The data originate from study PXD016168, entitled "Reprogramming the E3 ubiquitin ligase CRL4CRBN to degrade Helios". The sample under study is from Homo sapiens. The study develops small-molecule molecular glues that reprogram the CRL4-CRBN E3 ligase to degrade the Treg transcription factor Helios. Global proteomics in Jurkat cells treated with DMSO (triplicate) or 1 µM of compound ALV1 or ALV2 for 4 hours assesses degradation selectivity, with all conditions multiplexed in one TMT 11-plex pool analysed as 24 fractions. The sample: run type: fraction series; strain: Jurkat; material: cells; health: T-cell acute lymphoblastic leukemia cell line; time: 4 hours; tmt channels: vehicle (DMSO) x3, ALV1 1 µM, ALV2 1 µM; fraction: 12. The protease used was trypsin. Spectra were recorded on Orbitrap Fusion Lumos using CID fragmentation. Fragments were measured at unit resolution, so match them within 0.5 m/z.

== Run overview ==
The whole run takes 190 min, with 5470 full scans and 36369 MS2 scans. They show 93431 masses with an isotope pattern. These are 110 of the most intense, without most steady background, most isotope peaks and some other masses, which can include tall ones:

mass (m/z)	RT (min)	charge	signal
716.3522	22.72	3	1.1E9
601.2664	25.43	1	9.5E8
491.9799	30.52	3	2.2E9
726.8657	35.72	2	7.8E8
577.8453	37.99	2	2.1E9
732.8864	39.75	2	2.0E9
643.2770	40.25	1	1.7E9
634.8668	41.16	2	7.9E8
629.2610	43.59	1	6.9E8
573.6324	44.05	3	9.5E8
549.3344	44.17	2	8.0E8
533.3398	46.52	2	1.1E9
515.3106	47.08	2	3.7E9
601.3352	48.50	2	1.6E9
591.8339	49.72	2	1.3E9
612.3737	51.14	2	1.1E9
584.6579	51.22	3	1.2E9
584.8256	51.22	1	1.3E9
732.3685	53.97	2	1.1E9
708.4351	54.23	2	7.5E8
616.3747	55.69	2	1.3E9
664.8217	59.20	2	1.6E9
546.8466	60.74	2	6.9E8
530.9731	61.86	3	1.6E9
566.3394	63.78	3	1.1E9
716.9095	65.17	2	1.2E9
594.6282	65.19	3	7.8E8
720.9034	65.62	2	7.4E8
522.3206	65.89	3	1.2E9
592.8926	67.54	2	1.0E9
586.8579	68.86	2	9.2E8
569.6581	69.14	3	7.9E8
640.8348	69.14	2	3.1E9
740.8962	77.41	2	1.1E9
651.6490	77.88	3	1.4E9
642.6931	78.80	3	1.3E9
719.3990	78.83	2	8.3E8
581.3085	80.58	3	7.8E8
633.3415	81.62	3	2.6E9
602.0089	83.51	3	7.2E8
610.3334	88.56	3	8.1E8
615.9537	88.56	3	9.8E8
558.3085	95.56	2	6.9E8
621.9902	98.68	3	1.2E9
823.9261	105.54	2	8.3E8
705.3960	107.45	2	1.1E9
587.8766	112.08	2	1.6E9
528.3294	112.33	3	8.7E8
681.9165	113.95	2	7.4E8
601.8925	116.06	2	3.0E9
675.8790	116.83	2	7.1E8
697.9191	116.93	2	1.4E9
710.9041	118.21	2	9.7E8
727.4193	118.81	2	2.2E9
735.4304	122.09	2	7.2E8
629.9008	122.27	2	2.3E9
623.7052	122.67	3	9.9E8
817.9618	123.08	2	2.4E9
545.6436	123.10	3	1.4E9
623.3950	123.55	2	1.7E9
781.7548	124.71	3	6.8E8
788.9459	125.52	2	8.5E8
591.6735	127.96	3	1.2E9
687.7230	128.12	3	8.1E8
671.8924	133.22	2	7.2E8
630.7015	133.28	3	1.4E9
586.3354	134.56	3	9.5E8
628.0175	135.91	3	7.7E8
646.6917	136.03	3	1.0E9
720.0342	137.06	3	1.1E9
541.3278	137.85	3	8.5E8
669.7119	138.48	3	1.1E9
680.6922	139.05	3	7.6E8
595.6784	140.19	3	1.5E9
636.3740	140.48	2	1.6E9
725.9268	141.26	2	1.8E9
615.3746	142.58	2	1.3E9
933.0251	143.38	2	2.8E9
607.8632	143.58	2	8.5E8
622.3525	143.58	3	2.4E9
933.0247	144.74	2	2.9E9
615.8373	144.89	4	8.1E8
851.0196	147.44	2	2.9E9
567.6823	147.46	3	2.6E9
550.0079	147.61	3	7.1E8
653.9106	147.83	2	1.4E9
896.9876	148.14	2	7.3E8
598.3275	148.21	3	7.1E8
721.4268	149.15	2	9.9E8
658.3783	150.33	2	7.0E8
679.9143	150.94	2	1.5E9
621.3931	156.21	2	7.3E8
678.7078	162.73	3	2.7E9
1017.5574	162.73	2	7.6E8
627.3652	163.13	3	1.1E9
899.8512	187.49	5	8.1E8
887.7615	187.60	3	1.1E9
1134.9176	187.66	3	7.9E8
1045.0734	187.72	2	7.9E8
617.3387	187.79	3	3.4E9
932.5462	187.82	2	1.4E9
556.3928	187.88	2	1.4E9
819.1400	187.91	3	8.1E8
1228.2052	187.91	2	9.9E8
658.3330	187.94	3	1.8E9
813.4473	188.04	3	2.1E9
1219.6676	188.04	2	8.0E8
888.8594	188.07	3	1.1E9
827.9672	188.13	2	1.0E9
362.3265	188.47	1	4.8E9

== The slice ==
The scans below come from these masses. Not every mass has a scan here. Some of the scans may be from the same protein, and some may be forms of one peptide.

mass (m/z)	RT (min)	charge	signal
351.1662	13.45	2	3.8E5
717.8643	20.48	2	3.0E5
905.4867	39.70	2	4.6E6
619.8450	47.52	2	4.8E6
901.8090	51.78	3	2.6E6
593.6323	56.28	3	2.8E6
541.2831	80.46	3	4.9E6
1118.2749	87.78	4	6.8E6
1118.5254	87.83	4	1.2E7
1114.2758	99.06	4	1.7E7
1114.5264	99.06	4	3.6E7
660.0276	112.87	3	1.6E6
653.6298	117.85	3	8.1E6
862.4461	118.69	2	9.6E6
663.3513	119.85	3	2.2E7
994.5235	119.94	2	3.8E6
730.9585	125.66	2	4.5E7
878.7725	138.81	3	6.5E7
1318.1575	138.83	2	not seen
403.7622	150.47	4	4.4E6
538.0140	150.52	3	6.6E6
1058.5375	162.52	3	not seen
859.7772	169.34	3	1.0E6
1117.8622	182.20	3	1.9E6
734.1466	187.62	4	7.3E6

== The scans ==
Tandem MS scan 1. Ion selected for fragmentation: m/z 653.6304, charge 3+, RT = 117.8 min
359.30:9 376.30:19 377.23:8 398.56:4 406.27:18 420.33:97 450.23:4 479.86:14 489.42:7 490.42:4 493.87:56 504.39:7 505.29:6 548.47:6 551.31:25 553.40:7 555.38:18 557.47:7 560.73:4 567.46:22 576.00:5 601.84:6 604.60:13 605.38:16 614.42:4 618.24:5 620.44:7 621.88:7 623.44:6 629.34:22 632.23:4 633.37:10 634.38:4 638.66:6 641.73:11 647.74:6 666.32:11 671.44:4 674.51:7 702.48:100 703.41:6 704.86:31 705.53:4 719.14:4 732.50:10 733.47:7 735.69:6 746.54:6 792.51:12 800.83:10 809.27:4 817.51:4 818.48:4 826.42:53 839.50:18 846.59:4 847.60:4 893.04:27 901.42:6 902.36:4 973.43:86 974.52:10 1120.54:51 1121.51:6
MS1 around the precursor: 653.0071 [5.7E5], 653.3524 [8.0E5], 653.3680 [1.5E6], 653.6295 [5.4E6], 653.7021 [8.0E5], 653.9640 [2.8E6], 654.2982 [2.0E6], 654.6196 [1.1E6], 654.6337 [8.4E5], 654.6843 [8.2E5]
Assigned peaks:
y3 450.23
y4 551.31
y5 666.32
y6 826.42
y7 973.43
y8 1120.54
y8++ 560.73
y9++ 629.34
y12++ 800.83
b1 359.30
b3 555.38
b4 702.48
b5 839.50
b6++ 493.87
b7++ 567.46
b9++ 704.86
b12++ 893.04
a4 674.51
b5++ or y9+++ 420.33
b4 isotope 703.41
y7 isotope 974.52
y8 isotope 1121.51
Putative peptide: (tmt)-EPVFHFFC(cam)DTC(cam)DR - 99%
From: FMR1-interacting protein NUFIP1 (NUFIP1, Q9UHK0)

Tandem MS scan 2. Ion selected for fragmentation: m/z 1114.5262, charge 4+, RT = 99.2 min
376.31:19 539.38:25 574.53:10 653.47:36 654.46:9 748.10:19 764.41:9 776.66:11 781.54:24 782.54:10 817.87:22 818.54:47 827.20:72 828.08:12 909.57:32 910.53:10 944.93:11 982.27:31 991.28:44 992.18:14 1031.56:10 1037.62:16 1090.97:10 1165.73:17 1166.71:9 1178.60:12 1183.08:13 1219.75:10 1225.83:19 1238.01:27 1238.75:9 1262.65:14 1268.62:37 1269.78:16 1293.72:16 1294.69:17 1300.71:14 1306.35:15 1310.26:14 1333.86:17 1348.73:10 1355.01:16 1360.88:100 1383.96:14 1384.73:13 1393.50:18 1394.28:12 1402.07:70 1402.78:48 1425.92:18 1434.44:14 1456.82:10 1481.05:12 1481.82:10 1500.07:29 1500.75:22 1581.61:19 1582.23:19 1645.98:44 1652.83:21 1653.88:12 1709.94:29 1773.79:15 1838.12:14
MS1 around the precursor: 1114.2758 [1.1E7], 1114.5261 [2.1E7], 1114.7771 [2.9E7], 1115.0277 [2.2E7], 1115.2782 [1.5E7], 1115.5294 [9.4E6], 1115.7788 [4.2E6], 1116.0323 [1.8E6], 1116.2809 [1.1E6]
Assigned peaks:
y1 376.31
y2 539.38
y3 653.47
y4 781.54
y5 909.57
y6 1037.62
y7 1165.73
y8 1293.72
y9 1456.82
y20++ 1310.26
y22++ 1402.07
b7 1031.56
b8 1178.60
b11++ 748.10
b12++ 776.66
b13 1652.83
b13++ 827.20
b17++ 991.28
b23++ 1333.86
b28++ 1645.98
b29++ 1709.94
b30++ 1773.79
b31++ 1838.12
y4-NH3 764.41
b10-H2O 1348.73
b17-H2O++ 982.27
b25-H2O++ 1425.92
y3 isotope 654.46
y4 isotope 782.54
y5 isotope 910.53
y7 isotope 1166.71
b13 isotope 1653.88
Putative peptide: (tmt)-HDSYGNQFSTQGTPSGSPFPSQ(deam)QTTMYQQQQQNYK(tmt) - 45%; (tmt)-HDSYGNQFSTQGTPSGSPFPSQQ(deam)TTMYQQQQQNYK(tmt) - 25%; (tmt)-HDSYGNQFSTQ(deam)GTPSGSPFPSQQTTMYQQQQQNYK(tmt) - 10%; something else - 20%
The site of the modification is ambiguous.
From: AT-rich interactive domain-containing protein 1A (ARID1A, O14497)

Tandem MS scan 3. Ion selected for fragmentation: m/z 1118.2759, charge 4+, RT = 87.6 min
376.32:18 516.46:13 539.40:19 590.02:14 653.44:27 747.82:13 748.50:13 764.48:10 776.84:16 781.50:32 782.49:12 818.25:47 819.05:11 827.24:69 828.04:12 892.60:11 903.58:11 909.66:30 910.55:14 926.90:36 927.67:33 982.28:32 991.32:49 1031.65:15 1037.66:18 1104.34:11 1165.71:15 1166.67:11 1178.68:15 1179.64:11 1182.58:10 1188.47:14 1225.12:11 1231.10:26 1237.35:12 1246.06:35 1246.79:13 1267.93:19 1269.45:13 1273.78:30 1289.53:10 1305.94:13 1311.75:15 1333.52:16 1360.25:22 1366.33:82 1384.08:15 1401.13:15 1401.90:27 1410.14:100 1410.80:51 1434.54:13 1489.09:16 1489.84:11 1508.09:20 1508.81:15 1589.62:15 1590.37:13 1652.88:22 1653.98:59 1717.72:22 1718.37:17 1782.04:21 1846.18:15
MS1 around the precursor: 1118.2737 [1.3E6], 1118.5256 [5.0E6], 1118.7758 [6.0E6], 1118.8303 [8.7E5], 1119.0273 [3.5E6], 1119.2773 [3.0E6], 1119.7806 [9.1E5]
Assigned peaks:
y1 376.32
y2 539.40
y3 653.44
y4 781.50
y5 909.66
y6 1037.66
y7 1165.71
y18++ 1246.06
y19++ 1289.53
y22++ 1410.14
y24++ 1489.09
b7++ 516.46
b8 1178.68
b8++ 590.02
b11++ 747.82
b13 1652.88
b13++ 827.24
b17++ 991.32
b22++ 1269.45
b23++ 1333.52
b24++ 1384.08
b25++ 1434.54
b26++ 1508.09
b27++ 1589.62
b29++ 1717.72
y4-NH3 764.48
y5-NH3 892.60
b17-H2O++ 982.28
y12++ or b6 903.58
y14++ or b7 1031.65
y4 isotope 782.49
y5 isotope 910.55
y7 isotope 1166.67
b8 isotope 1179.64
Putative peptide: (tmt)-HDSYGNQFSTQGTPSGSPFPSQQTTM(ox)YQQQQQNYK(tmt) - 99%
From: AT-rich interactive domain-containing protein 1A (ARID1A, O14497)

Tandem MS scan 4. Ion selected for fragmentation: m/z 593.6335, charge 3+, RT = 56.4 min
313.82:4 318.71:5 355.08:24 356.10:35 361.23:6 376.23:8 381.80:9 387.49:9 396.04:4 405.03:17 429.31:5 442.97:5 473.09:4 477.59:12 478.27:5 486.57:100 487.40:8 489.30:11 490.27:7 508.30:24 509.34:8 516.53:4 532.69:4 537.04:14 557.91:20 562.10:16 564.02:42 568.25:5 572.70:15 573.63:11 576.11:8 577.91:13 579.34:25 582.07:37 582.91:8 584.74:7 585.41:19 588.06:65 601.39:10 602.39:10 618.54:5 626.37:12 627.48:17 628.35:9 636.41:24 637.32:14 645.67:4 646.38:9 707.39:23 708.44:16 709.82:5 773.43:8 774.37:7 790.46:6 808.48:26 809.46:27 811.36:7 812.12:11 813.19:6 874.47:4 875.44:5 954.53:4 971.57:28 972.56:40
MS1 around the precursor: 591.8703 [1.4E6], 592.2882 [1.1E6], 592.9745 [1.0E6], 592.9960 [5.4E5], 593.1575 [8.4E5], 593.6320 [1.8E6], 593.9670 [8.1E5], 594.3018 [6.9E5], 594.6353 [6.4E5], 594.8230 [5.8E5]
Assigned peaks:
y2 361.23
y3 489.30
y4 626.37
y4++ 313.82
y5 773.43
y5++ 387.49
y6 874.47
y7 971.57
y7++ 486.57
y8++ 537.04
b2 508.30
b4 707.39
b5 808.48
b10++ 709.82
y7-NH3 954.53
y10-H2O++ 627.48
b5-H2O 790.46
b3 or y10++ 636.41
parent-H2O+++ 588.06
b2 isotope 509.34
Putative peptide: (tmt)-YN(deam)QATPTFHQWR - 85%; (tmt)-YNQ(deam)ATPTFHQWR - 10%
The site of the modification is ambiguous.
From: Ena/VASP-like protein (EVL, Q9UI08)

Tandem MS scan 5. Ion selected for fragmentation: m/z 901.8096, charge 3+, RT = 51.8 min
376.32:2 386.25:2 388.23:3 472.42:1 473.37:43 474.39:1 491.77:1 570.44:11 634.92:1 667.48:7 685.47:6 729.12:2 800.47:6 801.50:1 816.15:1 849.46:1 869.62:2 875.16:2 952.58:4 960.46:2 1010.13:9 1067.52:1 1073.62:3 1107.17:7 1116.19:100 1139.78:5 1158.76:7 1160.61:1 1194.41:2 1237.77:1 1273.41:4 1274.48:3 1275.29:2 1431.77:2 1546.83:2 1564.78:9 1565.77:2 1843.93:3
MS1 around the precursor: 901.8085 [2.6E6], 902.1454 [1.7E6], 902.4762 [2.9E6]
Assigned peaks:
y1 376.32
y2 473.37
y6 1139.78
y13++ 952.58
y17++ 1158.76
b2 388.23
b6 800.47
b7 960.46
b8 1073.62
b9 1160.61
b13 1564.78
b17++ 1116.19
b13-H2O 1546.83
b17-H2O++ 1107.17
y3-H2O or y6++ 570.44
y14++ or b15++ 1010.13
y2 isotope 474.39
b6 isotope 801.50
b13 isotope 1565.77
Putative peptide: (tmt)-SAPAEDC(cam)ISSSTEPK(tmt)PDPK(tmt) - 99%
From: Cytoskeleton-associated protein 5 (CKAP5, Q14008)

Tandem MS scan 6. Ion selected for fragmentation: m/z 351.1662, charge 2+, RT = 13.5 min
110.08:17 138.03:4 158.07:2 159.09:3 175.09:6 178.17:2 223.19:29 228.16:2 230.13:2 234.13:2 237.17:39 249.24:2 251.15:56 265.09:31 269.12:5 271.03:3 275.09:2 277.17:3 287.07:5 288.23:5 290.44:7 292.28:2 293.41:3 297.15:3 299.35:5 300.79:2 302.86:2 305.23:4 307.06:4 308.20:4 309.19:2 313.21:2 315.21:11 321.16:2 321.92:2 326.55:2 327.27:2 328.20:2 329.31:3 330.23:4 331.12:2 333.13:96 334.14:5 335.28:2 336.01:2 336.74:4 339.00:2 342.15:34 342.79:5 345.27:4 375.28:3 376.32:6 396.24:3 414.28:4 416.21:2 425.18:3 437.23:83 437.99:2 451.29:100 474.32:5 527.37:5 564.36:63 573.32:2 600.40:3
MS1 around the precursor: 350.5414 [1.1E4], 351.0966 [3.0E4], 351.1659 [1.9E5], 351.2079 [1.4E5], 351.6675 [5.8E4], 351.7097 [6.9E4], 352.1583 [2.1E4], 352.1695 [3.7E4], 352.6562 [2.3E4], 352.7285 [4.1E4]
Assigned peaks: none
Putative peptide: unassigned

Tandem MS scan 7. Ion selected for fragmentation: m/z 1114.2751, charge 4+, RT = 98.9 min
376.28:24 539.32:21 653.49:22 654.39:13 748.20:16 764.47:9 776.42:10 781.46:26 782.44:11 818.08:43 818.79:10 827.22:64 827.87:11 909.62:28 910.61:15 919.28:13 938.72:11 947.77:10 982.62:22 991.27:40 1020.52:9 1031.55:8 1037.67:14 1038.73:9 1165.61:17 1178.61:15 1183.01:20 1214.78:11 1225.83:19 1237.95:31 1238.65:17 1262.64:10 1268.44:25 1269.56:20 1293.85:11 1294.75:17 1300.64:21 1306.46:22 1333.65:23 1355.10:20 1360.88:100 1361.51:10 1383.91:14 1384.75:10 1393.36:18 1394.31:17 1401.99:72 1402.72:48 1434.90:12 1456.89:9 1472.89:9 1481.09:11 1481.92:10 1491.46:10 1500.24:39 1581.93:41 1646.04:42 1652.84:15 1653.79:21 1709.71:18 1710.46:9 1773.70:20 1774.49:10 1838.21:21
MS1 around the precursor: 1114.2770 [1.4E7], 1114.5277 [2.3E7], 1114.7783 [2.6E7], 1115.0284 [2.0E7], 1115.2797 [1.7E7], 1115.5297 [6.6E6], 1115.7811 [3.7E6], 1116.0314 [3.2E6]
Compared with scan 3, this peptide measures about 16.00 Da lighter. Shared peaks include that scan's b24++, y1, y2, y3, y4, y5, y6 and y7. Shifted by that mass, divided by the ion's charge: scan 3's b29++ to 1709.71, y18++ to 1237.95, y22++ to 1401.99, y24++ to 1481.09.
Assigned peaks:
y1 376.28
y2 539.32
y3 653.49
y4 781.46
y5 909.62
y6 1037.67
y7 1165.61
y9 1456.89
y18++ 1237.95
y22++ 1401.99
y24++ 1481.09
b7 1031.55
b8 1178.61
b11++ 748.20
b12++ 776.42
b13 1652.84
b13++ 827.22
b15++ 919.28
b16++ 947.77
b17++ 991.27
b24++ 1383.91
b29++ 1709.71
b30++ 1773.70
y4-NH3 764.47
y6-NH3 1020.52
y20-H2O++ 1300.64
b13-H2O++ 818.08
y4 isotope 782.44
y5 isotope 910.61
y6 isotope 1038.73
Putative peptide: (tmt)-HDSYGNQFSTQGTPSGSPFPSQQTTMYQQQQQNYK(tmt) - 99%
From: AT-rich interactive domain-containing protein 1A (ARID1A, O14497)

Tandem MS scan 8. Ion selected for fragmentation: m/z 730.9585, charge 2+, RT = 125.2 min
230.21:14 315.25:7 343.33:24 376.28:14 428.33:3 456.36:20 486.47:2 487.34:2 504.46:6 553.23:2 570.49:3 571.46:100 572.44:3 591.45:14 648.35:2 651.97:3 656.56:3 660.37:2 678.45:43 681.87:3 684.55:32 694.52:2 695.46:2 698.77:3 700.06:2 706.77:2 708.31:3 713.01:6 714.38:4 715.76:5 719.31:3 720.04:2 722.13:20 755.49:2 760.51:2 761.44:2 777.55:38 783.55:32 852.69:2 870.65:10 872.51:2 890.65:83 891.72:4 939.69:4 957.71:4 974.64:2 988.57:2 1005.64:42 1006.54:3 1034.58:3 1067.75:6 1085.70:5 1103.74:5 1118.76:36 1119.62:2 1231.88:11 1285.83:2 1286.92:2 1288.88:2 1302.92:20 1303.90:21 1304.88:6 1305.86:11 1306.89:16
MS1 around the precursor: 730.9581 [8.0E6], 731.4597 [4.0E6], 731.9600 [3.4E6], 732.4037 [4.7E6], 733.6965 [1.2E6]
Assigned peaks:
y1 376.28
y2 504.46
y3 591.45
y4 678.45
y5 777.55
y6 890.65
y7 1005.64
y8 1118.76
b1 343.33
b2 456.36
b3 571.46
b4 684.55
b5 783.55
b6 870.65
b7 957.71
b8 1085.70
y2-H2O 486.47
y2-NH3 487.34
y4-H2O 660.37
y5-NH3 760.51
y7-NH3 988.57
b6-H2O 852.69
b7-H2O 939.69
b8-H2O 1067.75
a1 315.25
a2 428.33
a4 656.56
parent-H2O++ 722.13
b3 isotope 572.44
y6 isotope 891.72
y7 isotope 1006.54
y8 isotope 1119.62
Putative peptide: (tmt)-LIDIVSSQK(tmt) - 99%
From: Serine/threonine-protein kinase Chk1 (CHEK1, O14757)

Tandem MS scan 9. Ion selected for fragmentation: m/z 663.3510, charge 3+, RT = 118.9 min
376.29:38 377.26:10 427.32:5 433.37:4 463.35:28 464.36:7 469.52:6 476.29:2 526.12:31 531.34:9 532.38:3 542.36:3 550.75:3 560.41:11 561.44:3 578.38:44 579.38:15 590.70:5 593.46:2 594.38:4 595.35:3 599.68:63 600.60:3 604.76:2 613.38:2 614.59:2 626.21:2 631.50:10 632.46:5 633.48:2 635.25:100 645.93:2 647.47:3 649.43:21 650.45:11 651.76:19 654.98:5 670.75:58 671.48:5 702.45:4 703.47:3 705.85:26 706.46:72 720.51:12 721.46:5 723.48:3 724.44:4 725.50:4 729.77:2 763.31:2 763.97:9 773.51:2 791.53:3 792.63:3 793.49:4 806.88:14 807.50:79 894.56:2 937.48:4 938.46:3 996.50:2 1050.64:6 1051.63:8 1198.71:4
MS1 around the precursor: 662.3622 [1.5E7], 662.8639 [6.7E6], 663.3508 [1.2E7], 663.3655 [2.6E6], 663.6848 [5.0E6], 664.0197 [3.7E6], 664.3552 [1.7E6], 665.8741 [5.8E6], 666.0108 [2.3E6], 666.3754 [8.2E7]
Assigned peaks:
y1 376.29
y2 463.35
y3 578.38
y4 649.43
y5 720.51
y6 791.53
y8 1051.63
b3 531.34
b5 725.50
b7 937.48
b8 1050.64
b9++ 599.68
b10++ 635.25
b11++ 670.75
b12++ 705.85
b14++ 806.88
y3-H2O 560.41
y4-H2O 631.50
y5-H2O 702.45
y6-H2O 773.51
b8++ or y8++ 526.12
y1 isotope 377.26
y2 isotope 464.36
b3 isotope 532.38
y3 isotope 579.38
y4 isotope 650.45
y5 isotope 721.46
Putative peptide: (tmt)-GEDPPPDIFAAADSK(tmt) - 99%
From: AT-rich interactive domain-containing protein 1A (ARID1A, O14497)

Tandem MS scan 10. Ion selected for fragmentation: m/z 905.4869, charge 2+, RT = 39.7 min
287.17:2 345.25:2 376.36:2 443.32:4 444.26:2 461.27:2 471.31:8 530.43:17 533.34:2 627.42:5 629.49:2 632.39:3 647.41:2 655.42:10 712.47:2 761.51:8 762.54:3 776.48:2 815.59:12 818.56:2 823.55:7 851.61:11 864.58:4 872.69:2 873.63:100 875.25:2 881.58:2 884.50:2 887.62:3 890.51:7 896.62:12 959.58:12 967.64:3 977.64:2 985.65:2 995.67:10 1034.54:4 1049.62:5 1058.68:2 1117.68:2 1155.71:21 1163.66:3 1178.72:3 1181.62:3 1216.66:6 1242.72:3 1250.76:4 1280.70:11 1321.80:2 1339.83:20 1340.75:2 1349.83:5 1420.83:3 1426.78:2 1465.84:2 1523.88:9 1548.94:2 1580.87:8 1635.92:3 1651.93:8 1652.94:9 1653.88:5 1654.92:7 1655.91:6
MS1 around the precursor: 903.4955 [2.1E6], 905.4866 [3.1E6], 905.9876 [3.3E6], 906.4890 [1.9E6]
Assigned peaks:
y6 647.41
y8 815.59
y10 959.58
y11 1058.68
y12 1155.71
y13 1242.72
y14 1339.83
y16 1523.88
b5 655.42
b7 851.61
b9 995.67
b11 1163.66
b12 1250.76
b13 1349.83
b14 1420.83
b15 1548.94
b16 1635.92
y6-H2O 629.49
y9-H2O 884.50
b8-H2O 890.51
b9-H2O 977.64
a5 627.42
a7 823.55
a9 967.64
parent-H2O++ 896.62
y14 isotope 1340.75
Putative peptide: (tmt)-GPSPSPVGSPASVAQSR - 99%
From: AT-rich interactive domain-containing protein 1A (ARID1A, O14497)

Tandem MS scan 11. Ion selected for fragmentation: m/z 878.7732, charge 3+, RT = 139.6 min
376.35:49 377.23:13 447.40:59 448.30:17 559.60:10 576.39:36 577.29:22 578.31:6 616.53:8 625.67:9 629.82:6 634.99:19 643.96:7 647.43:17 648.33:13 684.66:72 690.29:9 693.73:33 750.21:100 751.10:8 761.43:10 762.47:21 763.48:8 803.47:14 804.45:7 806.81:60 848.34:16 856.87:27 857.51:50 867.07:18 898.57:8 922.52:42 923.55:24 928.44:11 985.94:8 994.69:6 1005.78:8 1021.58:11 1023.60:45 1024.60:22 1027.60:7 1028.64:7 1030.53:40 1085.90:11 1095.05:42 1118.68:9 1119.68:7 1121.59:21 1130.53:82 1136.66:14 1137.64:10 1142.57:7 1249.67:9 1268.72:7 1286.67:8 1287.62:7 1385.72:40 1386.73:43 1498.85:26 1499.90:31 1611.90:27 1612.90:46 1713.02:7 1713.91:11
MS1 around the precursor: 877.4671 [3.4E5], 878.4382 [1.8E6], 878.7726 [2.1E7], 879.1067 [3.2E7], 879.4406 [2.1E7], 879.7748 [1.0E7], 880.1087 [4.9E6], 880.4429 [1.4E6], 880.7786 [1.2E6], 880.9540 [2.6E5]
Assigned peaks:
y1 376.35
y2 447.40
y3 576.39
y4 647.43
y5 762.47
y6 922.52
y7 1023.60
y8 1136.66
y9 1249.67
y9++ 625.67
b5 898.57
b6 1027.60
b7 1142.57
b9 1286.67
b9++ 643.96
b10 1385.72
b10++ 693.73
b11 1498.85
b11++ 750.21
b12 1611.90
b12++ 806.81
b13 1713.02
b13++ 856.87
b15++ 994.69
y8-H2O 1118.68
y9-H2O++ 616.53
y16-H2O++ 1005.78
b9-H2O 1268.72
b9-H2O++ 634.99
b10-H2O++ 684.66
y1 isotope 377.23
y2 isotope 448.30
y5 isotope 763.48
y6 isotope 923.55
y7 isotope 1024.60
y8 isotope 1137.64
b9 isotope 1287.62
b10 isotope 1386.73
Putative peptide: (tmt)-VYDYQEDGSVLLTC(cam)DAEAK(tmt) - 99%
From: T-cell surface glycoprotein CD3 gamma chain (CD3G, P09693)

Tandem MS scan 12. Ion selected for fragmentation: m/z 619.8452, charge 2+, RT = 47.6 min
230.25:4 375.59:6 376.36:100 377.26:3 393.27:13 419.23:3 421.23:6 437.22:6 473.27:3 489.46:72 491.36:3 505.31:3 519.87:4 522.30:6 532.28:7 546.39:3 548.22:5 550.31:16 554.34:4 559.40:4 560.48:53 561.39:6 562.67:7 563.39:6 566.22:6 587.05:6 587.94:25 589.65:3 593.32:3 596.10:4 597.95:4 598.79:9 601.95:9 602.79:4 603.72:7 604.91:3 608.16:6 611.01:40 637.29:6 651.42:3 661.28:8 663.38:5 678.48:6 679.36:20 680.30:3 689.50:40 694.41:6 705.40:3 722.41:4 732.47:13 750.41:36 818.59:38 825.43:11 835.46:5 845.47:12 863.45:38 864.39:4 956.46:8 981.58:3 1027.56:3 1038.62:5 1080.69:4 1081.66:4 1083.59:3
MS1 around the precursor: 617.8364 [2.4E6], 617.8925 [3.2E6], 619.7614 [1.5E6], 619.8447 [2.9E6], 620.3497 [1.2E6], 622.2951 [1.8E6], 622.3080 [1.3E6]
Assigned peaks:
y1 376.36
y2 489.46
y3 560.48
y4 689.50
y5 818.59
y6 981.58
y6++ 491.36
y7 1038.62
y7++ 519.87
y8++ 563.39
b4 421.23
b5 550.31
b6 679.36
b7 750.41
b8 863.45
b5-H2O 532.28
b6-H2O 661.28
b7-H2O 732.47
b8-H2O 845.47
a3 230.25
a4 393.27
a5 522.30
a7 722.41
a8 835.46
parent-H2O++ 611.01
y1 isotope 377.26
y3 isotope 561.39
b6 isotope 680.30
b8 isotope 864.39
Putative peptide: LSGYEEALK(tmt) - 99%
From: Cytoskeleton-associated protein 5 (CKAP5, Q14008)

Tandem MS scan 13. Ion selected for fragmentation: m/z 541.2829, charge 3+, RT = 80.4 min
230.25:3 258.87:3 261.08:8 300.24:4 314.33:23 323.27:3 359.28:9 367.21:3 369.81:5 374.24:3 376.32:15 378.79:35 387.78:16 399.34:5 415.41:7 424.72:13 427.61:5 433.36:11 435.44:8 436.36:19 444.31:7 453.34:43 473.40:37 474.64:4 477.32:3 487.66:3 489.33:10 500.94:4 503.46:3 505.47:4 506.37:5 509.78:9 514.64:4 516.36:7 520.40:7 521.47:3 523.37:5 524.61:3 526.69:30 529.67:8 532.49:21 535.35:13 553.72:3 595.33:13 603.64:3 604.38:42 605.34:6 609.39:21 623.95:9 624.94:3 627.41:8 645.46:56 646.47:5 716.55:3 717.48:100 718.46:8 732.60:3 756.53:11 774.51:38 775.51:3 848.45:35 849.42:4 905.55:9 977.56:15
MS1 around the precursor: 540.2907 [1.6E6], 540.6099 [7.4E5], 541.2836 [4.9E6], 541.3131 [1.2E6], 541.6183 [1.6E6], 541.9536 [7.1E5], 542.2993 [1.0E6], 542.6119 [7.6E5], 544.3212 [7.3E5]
Assigned peaks:
y1 376.32
y2 433.36
y3 516.36
y4 645.46
y4++ 323.27
y5 774.51
y5++ 387.78
y6 905.55
y6++ 453.34
y7++ 509.78
b3 473.40
b4 604.38
b5 717.48
b5++ 359.28
b6 848.45
b6++ 424.72
b7 977.56
b7++ 489.33
b9++ 595.33
b10++ 623.95
y2-H2O 415.41
y4-H2O 627.41
y5-H2O 756.53
y5-H2O++ 378.79
a2 374.24
parent-H2O+++ 535.35
b4 isotope 605.34
y4 isotope 646.47
b5 isotope 718.46
y5 isotope 775.51
b6 isotope 849.42
Putative peptide: (tmt)-GDAMIMEET(-h2o)GK(tmt) - 90%
From: Proliferation-associated protein 2G4 (PA2G4, Q9UQ80)

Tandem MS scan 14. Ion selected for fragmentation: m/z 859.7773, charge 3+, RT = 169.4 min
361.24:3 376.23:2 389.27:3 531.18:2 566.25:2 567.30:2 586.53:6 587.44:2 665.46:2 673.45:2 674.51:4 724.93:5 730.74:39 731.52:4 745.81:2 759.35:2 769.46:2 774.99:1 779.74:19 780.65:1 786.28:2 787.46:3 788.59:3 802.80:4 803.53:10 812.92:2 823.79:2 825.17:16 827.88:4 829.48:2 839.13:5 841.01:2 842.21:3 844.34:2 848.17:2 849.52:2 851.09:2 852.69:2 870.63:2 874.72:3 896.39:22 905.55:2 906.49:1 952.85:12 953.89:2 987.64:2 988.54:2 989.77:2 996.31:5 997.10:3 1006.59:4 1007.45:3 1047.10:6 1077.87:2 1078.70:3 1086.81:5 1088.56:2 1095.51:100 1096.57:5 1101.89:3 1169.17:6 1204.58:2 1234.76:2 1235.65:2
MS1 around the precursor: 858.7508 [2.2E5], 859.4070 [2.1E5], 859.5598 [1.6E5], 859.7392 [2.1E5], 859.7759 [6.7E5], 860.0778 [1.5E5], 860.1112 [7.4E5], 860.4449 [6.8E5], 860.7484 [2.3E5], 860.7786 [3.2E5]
Assigned peaks:
y3 586.53
y13++ 896.39
y17++ 1095.51
y18+++ 779.74
b4 389.27
b7 674.51
b8 787.46
b9 874.72
b20++ 1101.89
y17+++ or b14++ 730.74
y14++ or b17++ 952.85
Putative peptide: GIAFPTSISVNNC(cam)VC(cam)HFSPLK(tmt) - 99%
From: Proliferation-associated protein 2G4 (PA2G4, Q9UQ80)

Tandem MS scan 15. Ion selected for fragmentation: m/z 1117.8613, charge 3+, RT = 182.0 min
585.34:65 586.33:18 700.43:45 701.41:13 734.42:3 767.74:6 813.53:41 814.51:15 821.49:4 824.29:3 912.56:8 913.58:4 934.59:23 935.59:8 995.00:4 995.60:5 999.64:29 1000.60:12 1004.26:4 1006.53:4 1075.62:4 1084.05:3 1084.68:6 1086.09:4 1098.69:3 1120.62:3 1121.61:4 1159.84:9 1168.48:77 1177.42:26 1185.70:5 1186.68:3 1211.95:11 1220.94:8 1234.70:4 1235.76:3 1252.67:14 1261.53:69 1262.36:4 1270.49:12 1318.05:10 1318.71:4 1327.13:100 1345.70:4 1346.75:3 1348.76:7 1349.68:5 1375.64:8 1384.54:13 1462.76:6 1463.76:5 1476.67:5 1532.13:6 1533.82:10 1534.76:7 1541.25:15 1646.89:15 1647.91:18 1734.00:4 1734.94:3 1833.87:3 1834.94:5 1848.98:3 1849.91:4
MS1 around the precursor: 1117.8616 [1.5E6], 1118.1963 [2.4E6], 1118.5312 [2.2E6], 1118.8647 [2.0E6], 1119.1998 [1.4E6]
Assigned peaks:
y5 585.34
y6 700.43
y7 813.53
y8 912.56
y9 999.64
y10 1098.69
y11 1185.70
y12 1345.70
b5 734.42
b6 821.49
b7 934.59
b9 1120.62
b11 1348.76
b12 1462.76
b13 1533.82
b14 1646.89
b15 1734.00
b16 1848.98
b18++ 1004.26
b19++ 1084.05
b21++ 1177.42
b22++ 1220.94
b23++ 1270.49
b24++ 1327.13
b25++ 1384.54
b21-H2O++ 1168.48
b23-H2O++ 1261.53
y5 isotope 586.33
y6 isotope 701.41
y7 isotope 814.51
y8 isotope 913.58
b7 isotope 935.59
y9 isotope 1000.60
y11 isotope 1186.68
y12 isotope 1346.75
b11 isotope 1349.68
b12 isotope 1463.76
b13 isotope 1534.76
b14 isotope 1647.91
b15 isotope 1734.94
b16 isotope 1849.91
Putative peptide: (tmt)-STDSNSIGEDLNALSDSAC(cam)SVSVLDPSEPR - 99%
From: 1-phosphatidylinositol 3-phosphate 5-kinase (PIKFYVE, Q9Y2I7)

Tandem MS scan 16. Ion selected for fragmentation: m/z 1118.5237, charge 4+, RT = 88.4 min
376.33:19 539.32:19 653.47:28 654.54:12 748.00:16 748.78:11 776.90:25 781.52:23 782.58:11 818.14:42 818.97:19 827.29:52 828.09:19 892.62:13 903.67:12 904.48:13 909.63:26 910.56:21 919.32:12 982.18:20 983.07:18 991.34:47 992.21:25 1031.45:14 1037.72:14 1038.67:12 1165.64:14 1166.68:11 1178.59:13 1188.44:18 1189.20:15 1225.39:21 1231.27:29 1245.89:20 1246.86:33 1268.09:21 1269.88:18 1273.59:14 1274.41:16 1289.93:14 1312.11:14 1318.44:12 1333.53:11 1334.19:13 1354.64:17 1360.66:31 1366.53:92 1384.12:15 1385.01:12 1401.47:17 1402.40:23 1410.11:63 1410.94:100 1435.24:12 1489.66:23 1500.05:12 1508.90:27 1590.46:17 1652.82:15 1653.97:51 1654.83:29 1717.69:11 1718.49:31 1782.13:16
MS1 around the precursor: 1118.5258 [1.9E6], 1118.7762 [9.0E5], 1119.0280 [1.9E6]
Assigned peaks:
y1 376.33
y2 539.32
y3 653.47
y4 781.52
y5 909.63
y6 1037.72
y7 1165.64
y12++ 903.67
y18++ 1245.89
y22++ 1410.11
b6 904.48
b12++ 776.90
b13++ 827.29
b17++ 991.34
b22++ 1269.88
b23++ 1333.53
b24++ 1384.12
b29++ 1717.69
b30++ 1782.13
y5-NH3 892.62
b28++ or b13 1653.97
y3 isotope 654.54
y4 isotope 782.58
y7 isotope 1166.68
Putative peptide: (tmt)-HDSYGN(deam)QFSTQGTPSGSPFPSQQTTM(ox)YQQQQQNYK(tmt) - 45%; (tmt)-HDSYGNQFSTQ(deam)GTPSGSPFPSQQTTM(ox)YQQQQQNYK(tmt) - 20%; (tmt)-HDSYGNQ(deam)FSTQGTPSGSPFPSQQTTM(ox)YQQQQQNYK(tmt) - 10%; (tmt)-HDSYGNQFSTQGTPSGSPFPSQ(deam)QTTM(ox)YQQQQQNYK(tmt) - 5%; something else - 20%
The site of the modification is ambiguous.
From: AT-rich interactive domain-containing protein 1A (ARID1A, O14497)

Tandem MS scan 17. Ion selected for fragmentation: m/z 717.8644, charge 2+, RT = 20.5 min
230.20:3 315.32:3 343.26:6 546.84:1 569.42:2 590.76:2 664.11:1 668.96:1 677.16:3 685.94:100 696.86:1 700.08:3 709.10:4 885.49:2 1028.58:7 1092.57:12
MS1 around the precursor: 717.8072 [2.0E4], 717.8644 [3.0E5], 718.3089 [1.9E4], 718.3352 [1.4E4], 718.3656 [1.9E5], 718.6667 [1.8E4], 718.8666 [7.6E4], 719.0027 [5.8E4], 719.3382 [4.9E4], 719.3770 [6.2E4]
Assigned peaks:
y10 1092.57
b1 343.26
b3 569.42
b8-NH3 1028.58
a1 315.32
parent-H2O++ 709.10
Putative peptide: (tmt)-LPEM(ox)SGGQTNR - 60%; something else - 40%
From: 1-phosphatidylinositol 3-phosphate 5-kinase (PIKFYVE, Q9Y2I7), if the peptide is right

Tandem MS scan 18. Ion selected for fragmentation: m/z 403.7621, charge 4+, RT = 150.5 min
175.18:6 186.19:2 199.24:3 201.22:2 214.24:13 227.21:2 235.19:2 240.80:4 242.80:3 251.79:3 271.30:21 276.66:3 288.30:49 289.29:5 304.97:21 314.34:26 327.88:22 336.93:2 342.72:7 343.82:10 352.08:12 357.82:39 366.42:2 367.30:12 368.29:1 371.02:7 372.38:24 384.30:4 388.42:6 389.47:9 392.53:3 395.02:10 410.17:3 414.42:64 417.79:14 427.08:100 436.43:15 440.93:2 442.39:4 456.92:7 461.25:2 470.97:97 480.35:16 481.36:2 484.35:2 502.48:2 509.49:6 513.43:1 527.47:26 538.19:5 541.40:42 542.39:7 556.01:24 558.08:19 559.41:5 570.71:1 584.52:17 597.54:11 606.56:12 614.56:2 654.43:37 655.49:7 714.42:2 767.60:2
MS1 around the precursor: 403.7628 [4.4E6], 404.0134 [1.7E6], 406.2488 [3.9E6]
Assigned peaks:
y1 175.18
y2 288.30
y6++ 336.93
b1 367.30
b2 480.35
b4 714.42
b4++ 357.82
b5++ 414.42
b6++ 470.97
b6+++ 314.34
b7++ 527.47
b7+++ 352.08
b8++ 556.01
b9++ 606.56
y5-H2O 541.40
y6-H2O++ 327.88
y10-H2O++ 558.08
b9-H2O++ 597.54
b1 isotope 368.29
b2 isotope 481.36
Putative peptide: (tmt)-HLPHILLGTLLR - 99%
From: HAUS augmin-like complex subunit 5 (HAUS5, O94927)

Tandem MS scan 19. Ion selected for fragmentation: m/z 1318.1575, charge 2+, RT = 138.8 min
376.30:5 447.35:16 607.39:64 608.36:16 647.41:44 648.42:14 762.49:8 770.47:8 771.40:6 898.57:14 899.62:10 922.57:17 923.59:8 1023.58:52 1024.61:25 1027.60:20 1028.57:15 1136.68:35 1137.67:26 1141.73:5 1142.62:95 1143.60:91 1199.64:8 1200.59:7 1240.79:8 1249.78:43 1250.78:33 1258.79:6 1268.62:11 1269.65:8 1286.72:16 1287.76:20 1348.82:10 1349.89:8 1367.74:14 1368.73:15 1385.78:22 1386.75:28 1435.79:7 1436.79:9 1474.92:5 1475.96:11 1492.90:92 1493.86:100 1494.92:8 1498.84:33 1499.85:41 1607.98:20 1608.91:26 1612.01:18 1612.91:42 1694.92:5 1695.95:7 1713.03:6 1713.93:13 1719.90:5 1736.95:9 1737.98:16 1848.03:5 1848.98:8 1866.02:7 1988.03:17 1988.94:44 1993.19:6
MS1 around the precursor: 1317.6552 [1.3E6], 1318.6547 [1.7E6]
Assigned peaks:
y1 376.30
y2 447.35
y4 647.41
y5 762.49
y6 922.57
y7 1023.58
y8 1136.68
y9 1249.78
y10 1348.82
y11 1435.79
y12 1492.90
y13 1607.98
y14 1736.95
b3 607.39
b4 770.47
b5 898.57
b6 1027.60
b7 1142.62
b8 1199.64
b9 1286.72
b10 1385.78
b11 1498.84
b12 1612.01
b13 1713.03
b15 1988.03
y12-H2O 1474.92
y12-NH3 1475.96
y14-NH3 1719.90
y15-NH3 1848.03
b9-H2O 1268.62
b10-H2O 1367.74
b10-NH3 1368.73
b13-H2O 1694.92
b13-NH3 1695.95
a9 1258.79
b3 isotope 608.36
y4 isotope 648.42
b5 isotope 899.62
y6 isotope 923.59
y7 isotope 1024.61
b6 isotope 1028.57
y8 isotope 1137.67
b8 isotope 1200.59
y9 isotope 1250.78
y10 isotope 1349.89
y12 isotope 1493.86
Putative peptide: (tmt)-VYDYQEDGSVLLTC(cam)DAEAK(tmt) as its M+1 isotope - 99%
From: T-cell surface glycoprotein CD3 gamma chain (CD3G, P09693)

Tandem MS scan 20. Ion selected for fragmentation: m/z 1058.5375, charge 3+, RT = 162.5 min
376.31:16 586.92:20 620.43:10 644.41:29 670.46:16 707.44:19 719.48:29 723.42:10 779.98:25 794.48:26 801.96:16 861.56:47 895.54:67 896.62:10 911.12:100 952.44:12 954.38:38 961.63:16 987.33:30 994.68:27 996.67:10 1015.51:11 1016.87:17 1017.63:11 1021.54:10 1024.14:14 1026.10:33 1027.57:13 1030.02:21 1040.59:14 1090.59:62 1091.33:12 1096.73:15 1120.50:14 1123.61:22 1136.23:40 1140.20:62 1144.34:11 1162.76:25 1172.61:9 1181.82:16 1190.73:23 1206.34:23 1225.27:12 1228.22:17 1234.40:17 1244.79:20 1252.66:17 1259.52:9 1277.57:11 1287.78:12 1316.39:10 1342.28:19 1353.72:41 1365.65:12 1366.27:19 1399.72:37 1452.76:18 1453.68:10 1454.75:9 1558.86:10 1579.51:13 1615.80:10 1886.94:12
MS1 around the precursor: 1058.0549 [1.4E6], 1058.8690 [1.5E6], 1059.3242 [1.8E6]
Assigned peaks:
y1 376.31
y3 620.43
y4 707.44
y5 794.48
y6 895.54
y7 994.68
y8 1123.61
y9 1252.66
y10 1353.72
y11 1452.76
y12 1615.80
y15 1886.94
y20++ 1228.22
b4 719.48
b8 1172.61
b8++ 586.92
b9 1287.78
b9++ 644.41
b11++ 723.42
b12 1558.86
b12++ 779.98
b13++ 861.56
b14++ 911.12
b15++ 961.63
b16++ 1026.10
b17++ 1090.59
b18++ 1140.20
b19++ 1190.73
b20++ 1234.40
b22++ 1342.28
b23++ 1399.72
b7-NH3 1040.59
b19-H2O++ 1181.82
b20-H2O++ 1225.27
y6 isotope 896.62
y11 isotope 1453.68
Putative peptide: (tmt)-AFRDPLQDDTGLYVTEEVTSSEDK(tmt) - 99%
From: 1-phosphatidylinositol 3-phosphate 5-kinase (PIKFYVE, Q9Y2I7)

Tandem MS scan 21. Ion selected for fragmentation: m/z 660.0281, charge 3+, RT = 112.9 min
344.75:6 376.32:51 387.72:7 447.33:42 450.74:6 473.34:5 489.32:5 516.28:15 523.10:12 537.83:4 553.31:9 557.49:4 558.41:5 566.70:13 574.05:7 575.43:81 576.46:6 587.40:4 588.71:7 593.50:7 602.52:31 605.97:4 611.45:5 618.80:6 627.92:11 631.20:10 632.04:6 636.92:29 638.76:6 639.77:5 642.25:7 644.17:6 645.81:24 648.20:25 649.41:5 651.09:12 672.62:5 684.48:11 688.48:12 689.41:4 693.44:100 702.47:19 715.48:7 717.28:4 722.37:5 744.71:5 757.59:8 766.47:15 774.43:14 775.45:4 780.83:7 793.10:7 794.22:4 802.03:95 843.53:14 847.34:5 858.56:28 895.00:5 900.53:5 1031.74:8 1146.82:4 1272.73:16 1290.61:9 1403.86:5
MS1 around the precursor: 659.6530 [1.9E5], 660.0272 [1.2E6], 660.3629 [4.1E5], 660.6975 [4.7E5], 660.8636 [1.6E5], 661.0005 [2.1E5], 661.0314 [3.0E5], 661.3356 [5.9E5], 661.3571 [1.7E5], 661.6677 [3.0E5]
Assigned peaks:
y1 376.32
y2 447.33
y3 575.43
y4 688.48
y4++ 344.75
b5 715.48
b6 843.53
b7 900.53
b7++ 450.74
b8++ 516.28
b9++ 574.05
b10++ 602.52
b11 1290.61
b11++ 645.81
b12 1403.86
b12++ 702.47
b13++ 766.47
b14++ 802.03
y3-H2O 557.49
y3-NH3 558.41
b11-H2O 1272.73
b11-H2O++ 636.92
b12-H2O++ 693.44
y3 isotope 576.46
y4 isotope 689.41
Putative peptide: (tmt)-DLSGLQGMN(deam)GSIQAK(tmt) - 98%
From: 1-phosphatidylinositol 3-phosphate 5-kinase (PIKFYVE, Q9Y2I7)

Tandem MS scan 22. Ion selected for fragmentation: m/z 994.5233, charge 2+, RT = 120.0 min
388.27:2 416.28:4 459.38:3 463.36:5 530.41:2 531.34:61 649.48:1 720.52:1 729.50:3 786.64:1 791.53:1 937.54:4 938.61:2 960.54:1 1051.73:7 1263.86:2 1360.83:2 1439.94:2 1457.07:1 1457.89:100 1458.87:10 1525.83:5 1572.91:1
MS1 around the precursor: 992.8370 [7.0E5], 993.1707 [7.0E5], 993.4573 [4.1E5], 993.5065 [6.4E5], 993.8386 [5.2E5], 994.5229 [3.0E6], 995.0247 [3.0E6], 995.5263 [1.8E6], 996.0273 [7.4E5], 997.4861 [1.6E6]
Same neutral mass as scan 9, in a different charge state. The peaks in common include that scan's b3, b7, y2, y4, y5, y6 and y8.
Assigned peaks:
y2 463.36
y4 649.48
y5 720.52
y6 791.53
y8 1051.73
y10 1263.86
y11 1360.83
y12 1457.89
y12++ 729.50
y13 1572.91
b2 416.28
b3 531.34
b7 937.54
b13 1525.83
y12-H2O 1439.94
a2 388.27
y12 isotope 1458.87
Putative peptide: (tmt)-GEDPPPDIFAAADSK(tmt) - 99%
From: AT-rich interactive domain-containing protein 1A (ARID1A, O14497)

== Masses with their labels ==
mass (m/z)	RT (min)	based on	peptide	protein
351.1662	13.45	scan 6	unlabelled	-
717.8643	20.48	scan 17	(tmt)-LPEM(ox)SGGQTNR (uncertain)	PIKFYVE, if the peptide is right
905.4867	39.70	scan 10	(tmt)-GPSPSPVGSPASVAQSR	ARID1A
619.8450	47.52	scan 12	LSGYEEALK(tmt)	CKAP5
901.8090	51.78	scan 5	(tmt)-SAPAEDC(cam)ISSSTEPK(tmt)PDPK(tmt)	CKAP5
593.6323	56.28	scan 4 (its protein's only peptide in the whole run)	(tmt)-YN(deam)QATPTFHQWR (site uncertain)	EVL (rests on one peptide)
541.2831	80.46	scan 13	(tmt)-GDAMIMEET(-h2o)GK(tmt)	PA2G4
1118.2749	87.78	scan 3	(tmt)-HDSYGNQFSTQGTPSGSPFPSQQTTM(ox)YQQQQQNYK(tmt)	ARID1A
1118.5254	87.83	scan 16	(tmt)-HDSYGN(deam)QFSTQGTPSGSPFPSQQTTM(ox)YQQQQQNYK(tmt) (site uncertain)	ARID1A
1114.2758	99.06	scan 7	(tmt)-HDSYGNQFSTQGTPSGSPFPSQQTTMYQQQQQNYK(tmt)	ARID1A
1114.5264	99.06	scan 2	(tmt)-HDSYGNQFSTQGTPSGSPFPSQ(deam)QTTMYQQQQQNYK(tmt) (site uncertain)	ARID1A
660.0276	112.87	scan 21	(tmt)-DLSGLQGMN(deam)GSIQAK(tmt)	PIKFYVE
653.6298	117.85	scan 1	(tmt)-EPVFHFFC(cam)DTC(cam)DR	NUFIP1
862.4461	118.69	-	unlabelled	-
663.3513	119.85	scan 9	(tmt)-GEDPPPDIFAAADSK(tmt)	ARID1A
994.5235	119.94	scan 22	(tmt)-GEDPPPDIFAAADSK(tmt)	ARID1A
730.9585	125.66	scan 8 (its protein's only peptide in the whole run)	(tmt)-LIDIVSSQK(tmt)	CHEK1 (rests on one peptide)
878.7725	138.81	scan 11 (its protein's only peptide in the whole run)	(tmt)-VYDYQEDGSVLLTC(cam)DAEAK(tmt)	CD3G (rests on one peptide)
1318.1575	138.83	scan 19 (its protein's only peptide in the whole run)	(tmt)-VYDYQEDGSVLLTC(cam)DAEAK(tmt) as its M+1 isotope	CD3G (rests on one peptide)
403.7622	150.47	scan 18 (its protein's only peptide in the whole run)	(tmt)-HLPHILLGTLLR	HAUS5 (rests on one peptide)
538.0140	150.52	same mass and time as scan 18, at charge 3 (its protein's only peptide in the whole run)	(tmt)-HLPHILLGTLLR	HAUS5 (rests on one peptide)
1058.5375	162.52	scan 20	(tmt)-AFRDPLQDDTGLYVTEEVTSSEDK(tmt)	PIKFYVE
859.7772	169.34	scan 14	GIAFPTSISVNNC(cam)VC(cam)HFSPLK(tmt)	PA2G4
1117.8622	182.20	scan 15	(tmt)-STDSNSIGEDLNALSDSAC(cam)SVSVLDPSEPR	PIKFYVE
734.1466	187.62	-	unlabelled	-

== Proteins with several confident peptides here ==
- Scans 2, 3, 7, 9, 10, 16 and 22: 3 peptides of AT-rich interactive domain-containing protein 1A (ARID1A, O14497). These scans cover residues 694-710, 1110-1124 and 1336-1370 of its 2285 residues.
- Scans 5 and 12: 2 peptides of Cytoskeleton-associated protein 5 (CKAP5, Q14008). These scans cover residues 25-33 and 1107-1125 of its 2032 residues.
- Scans 13 and 14: 2 peptides of Proliferation-associated protein 2G4 (PA2G4, Q9UQ80). These scans cover residues 52-62 and 73-93 of its 394 residues.
- Scans 15, 20 and 21: 3 peptides of 1-phosphatidylinositol 3-phosphate 5-kinase (PIKFYVE, Q9Y2I7). These scans cover residues 223-252, 1014-1037 and 1109-1123 of its 2098 residues. Scan 17 may belong here too.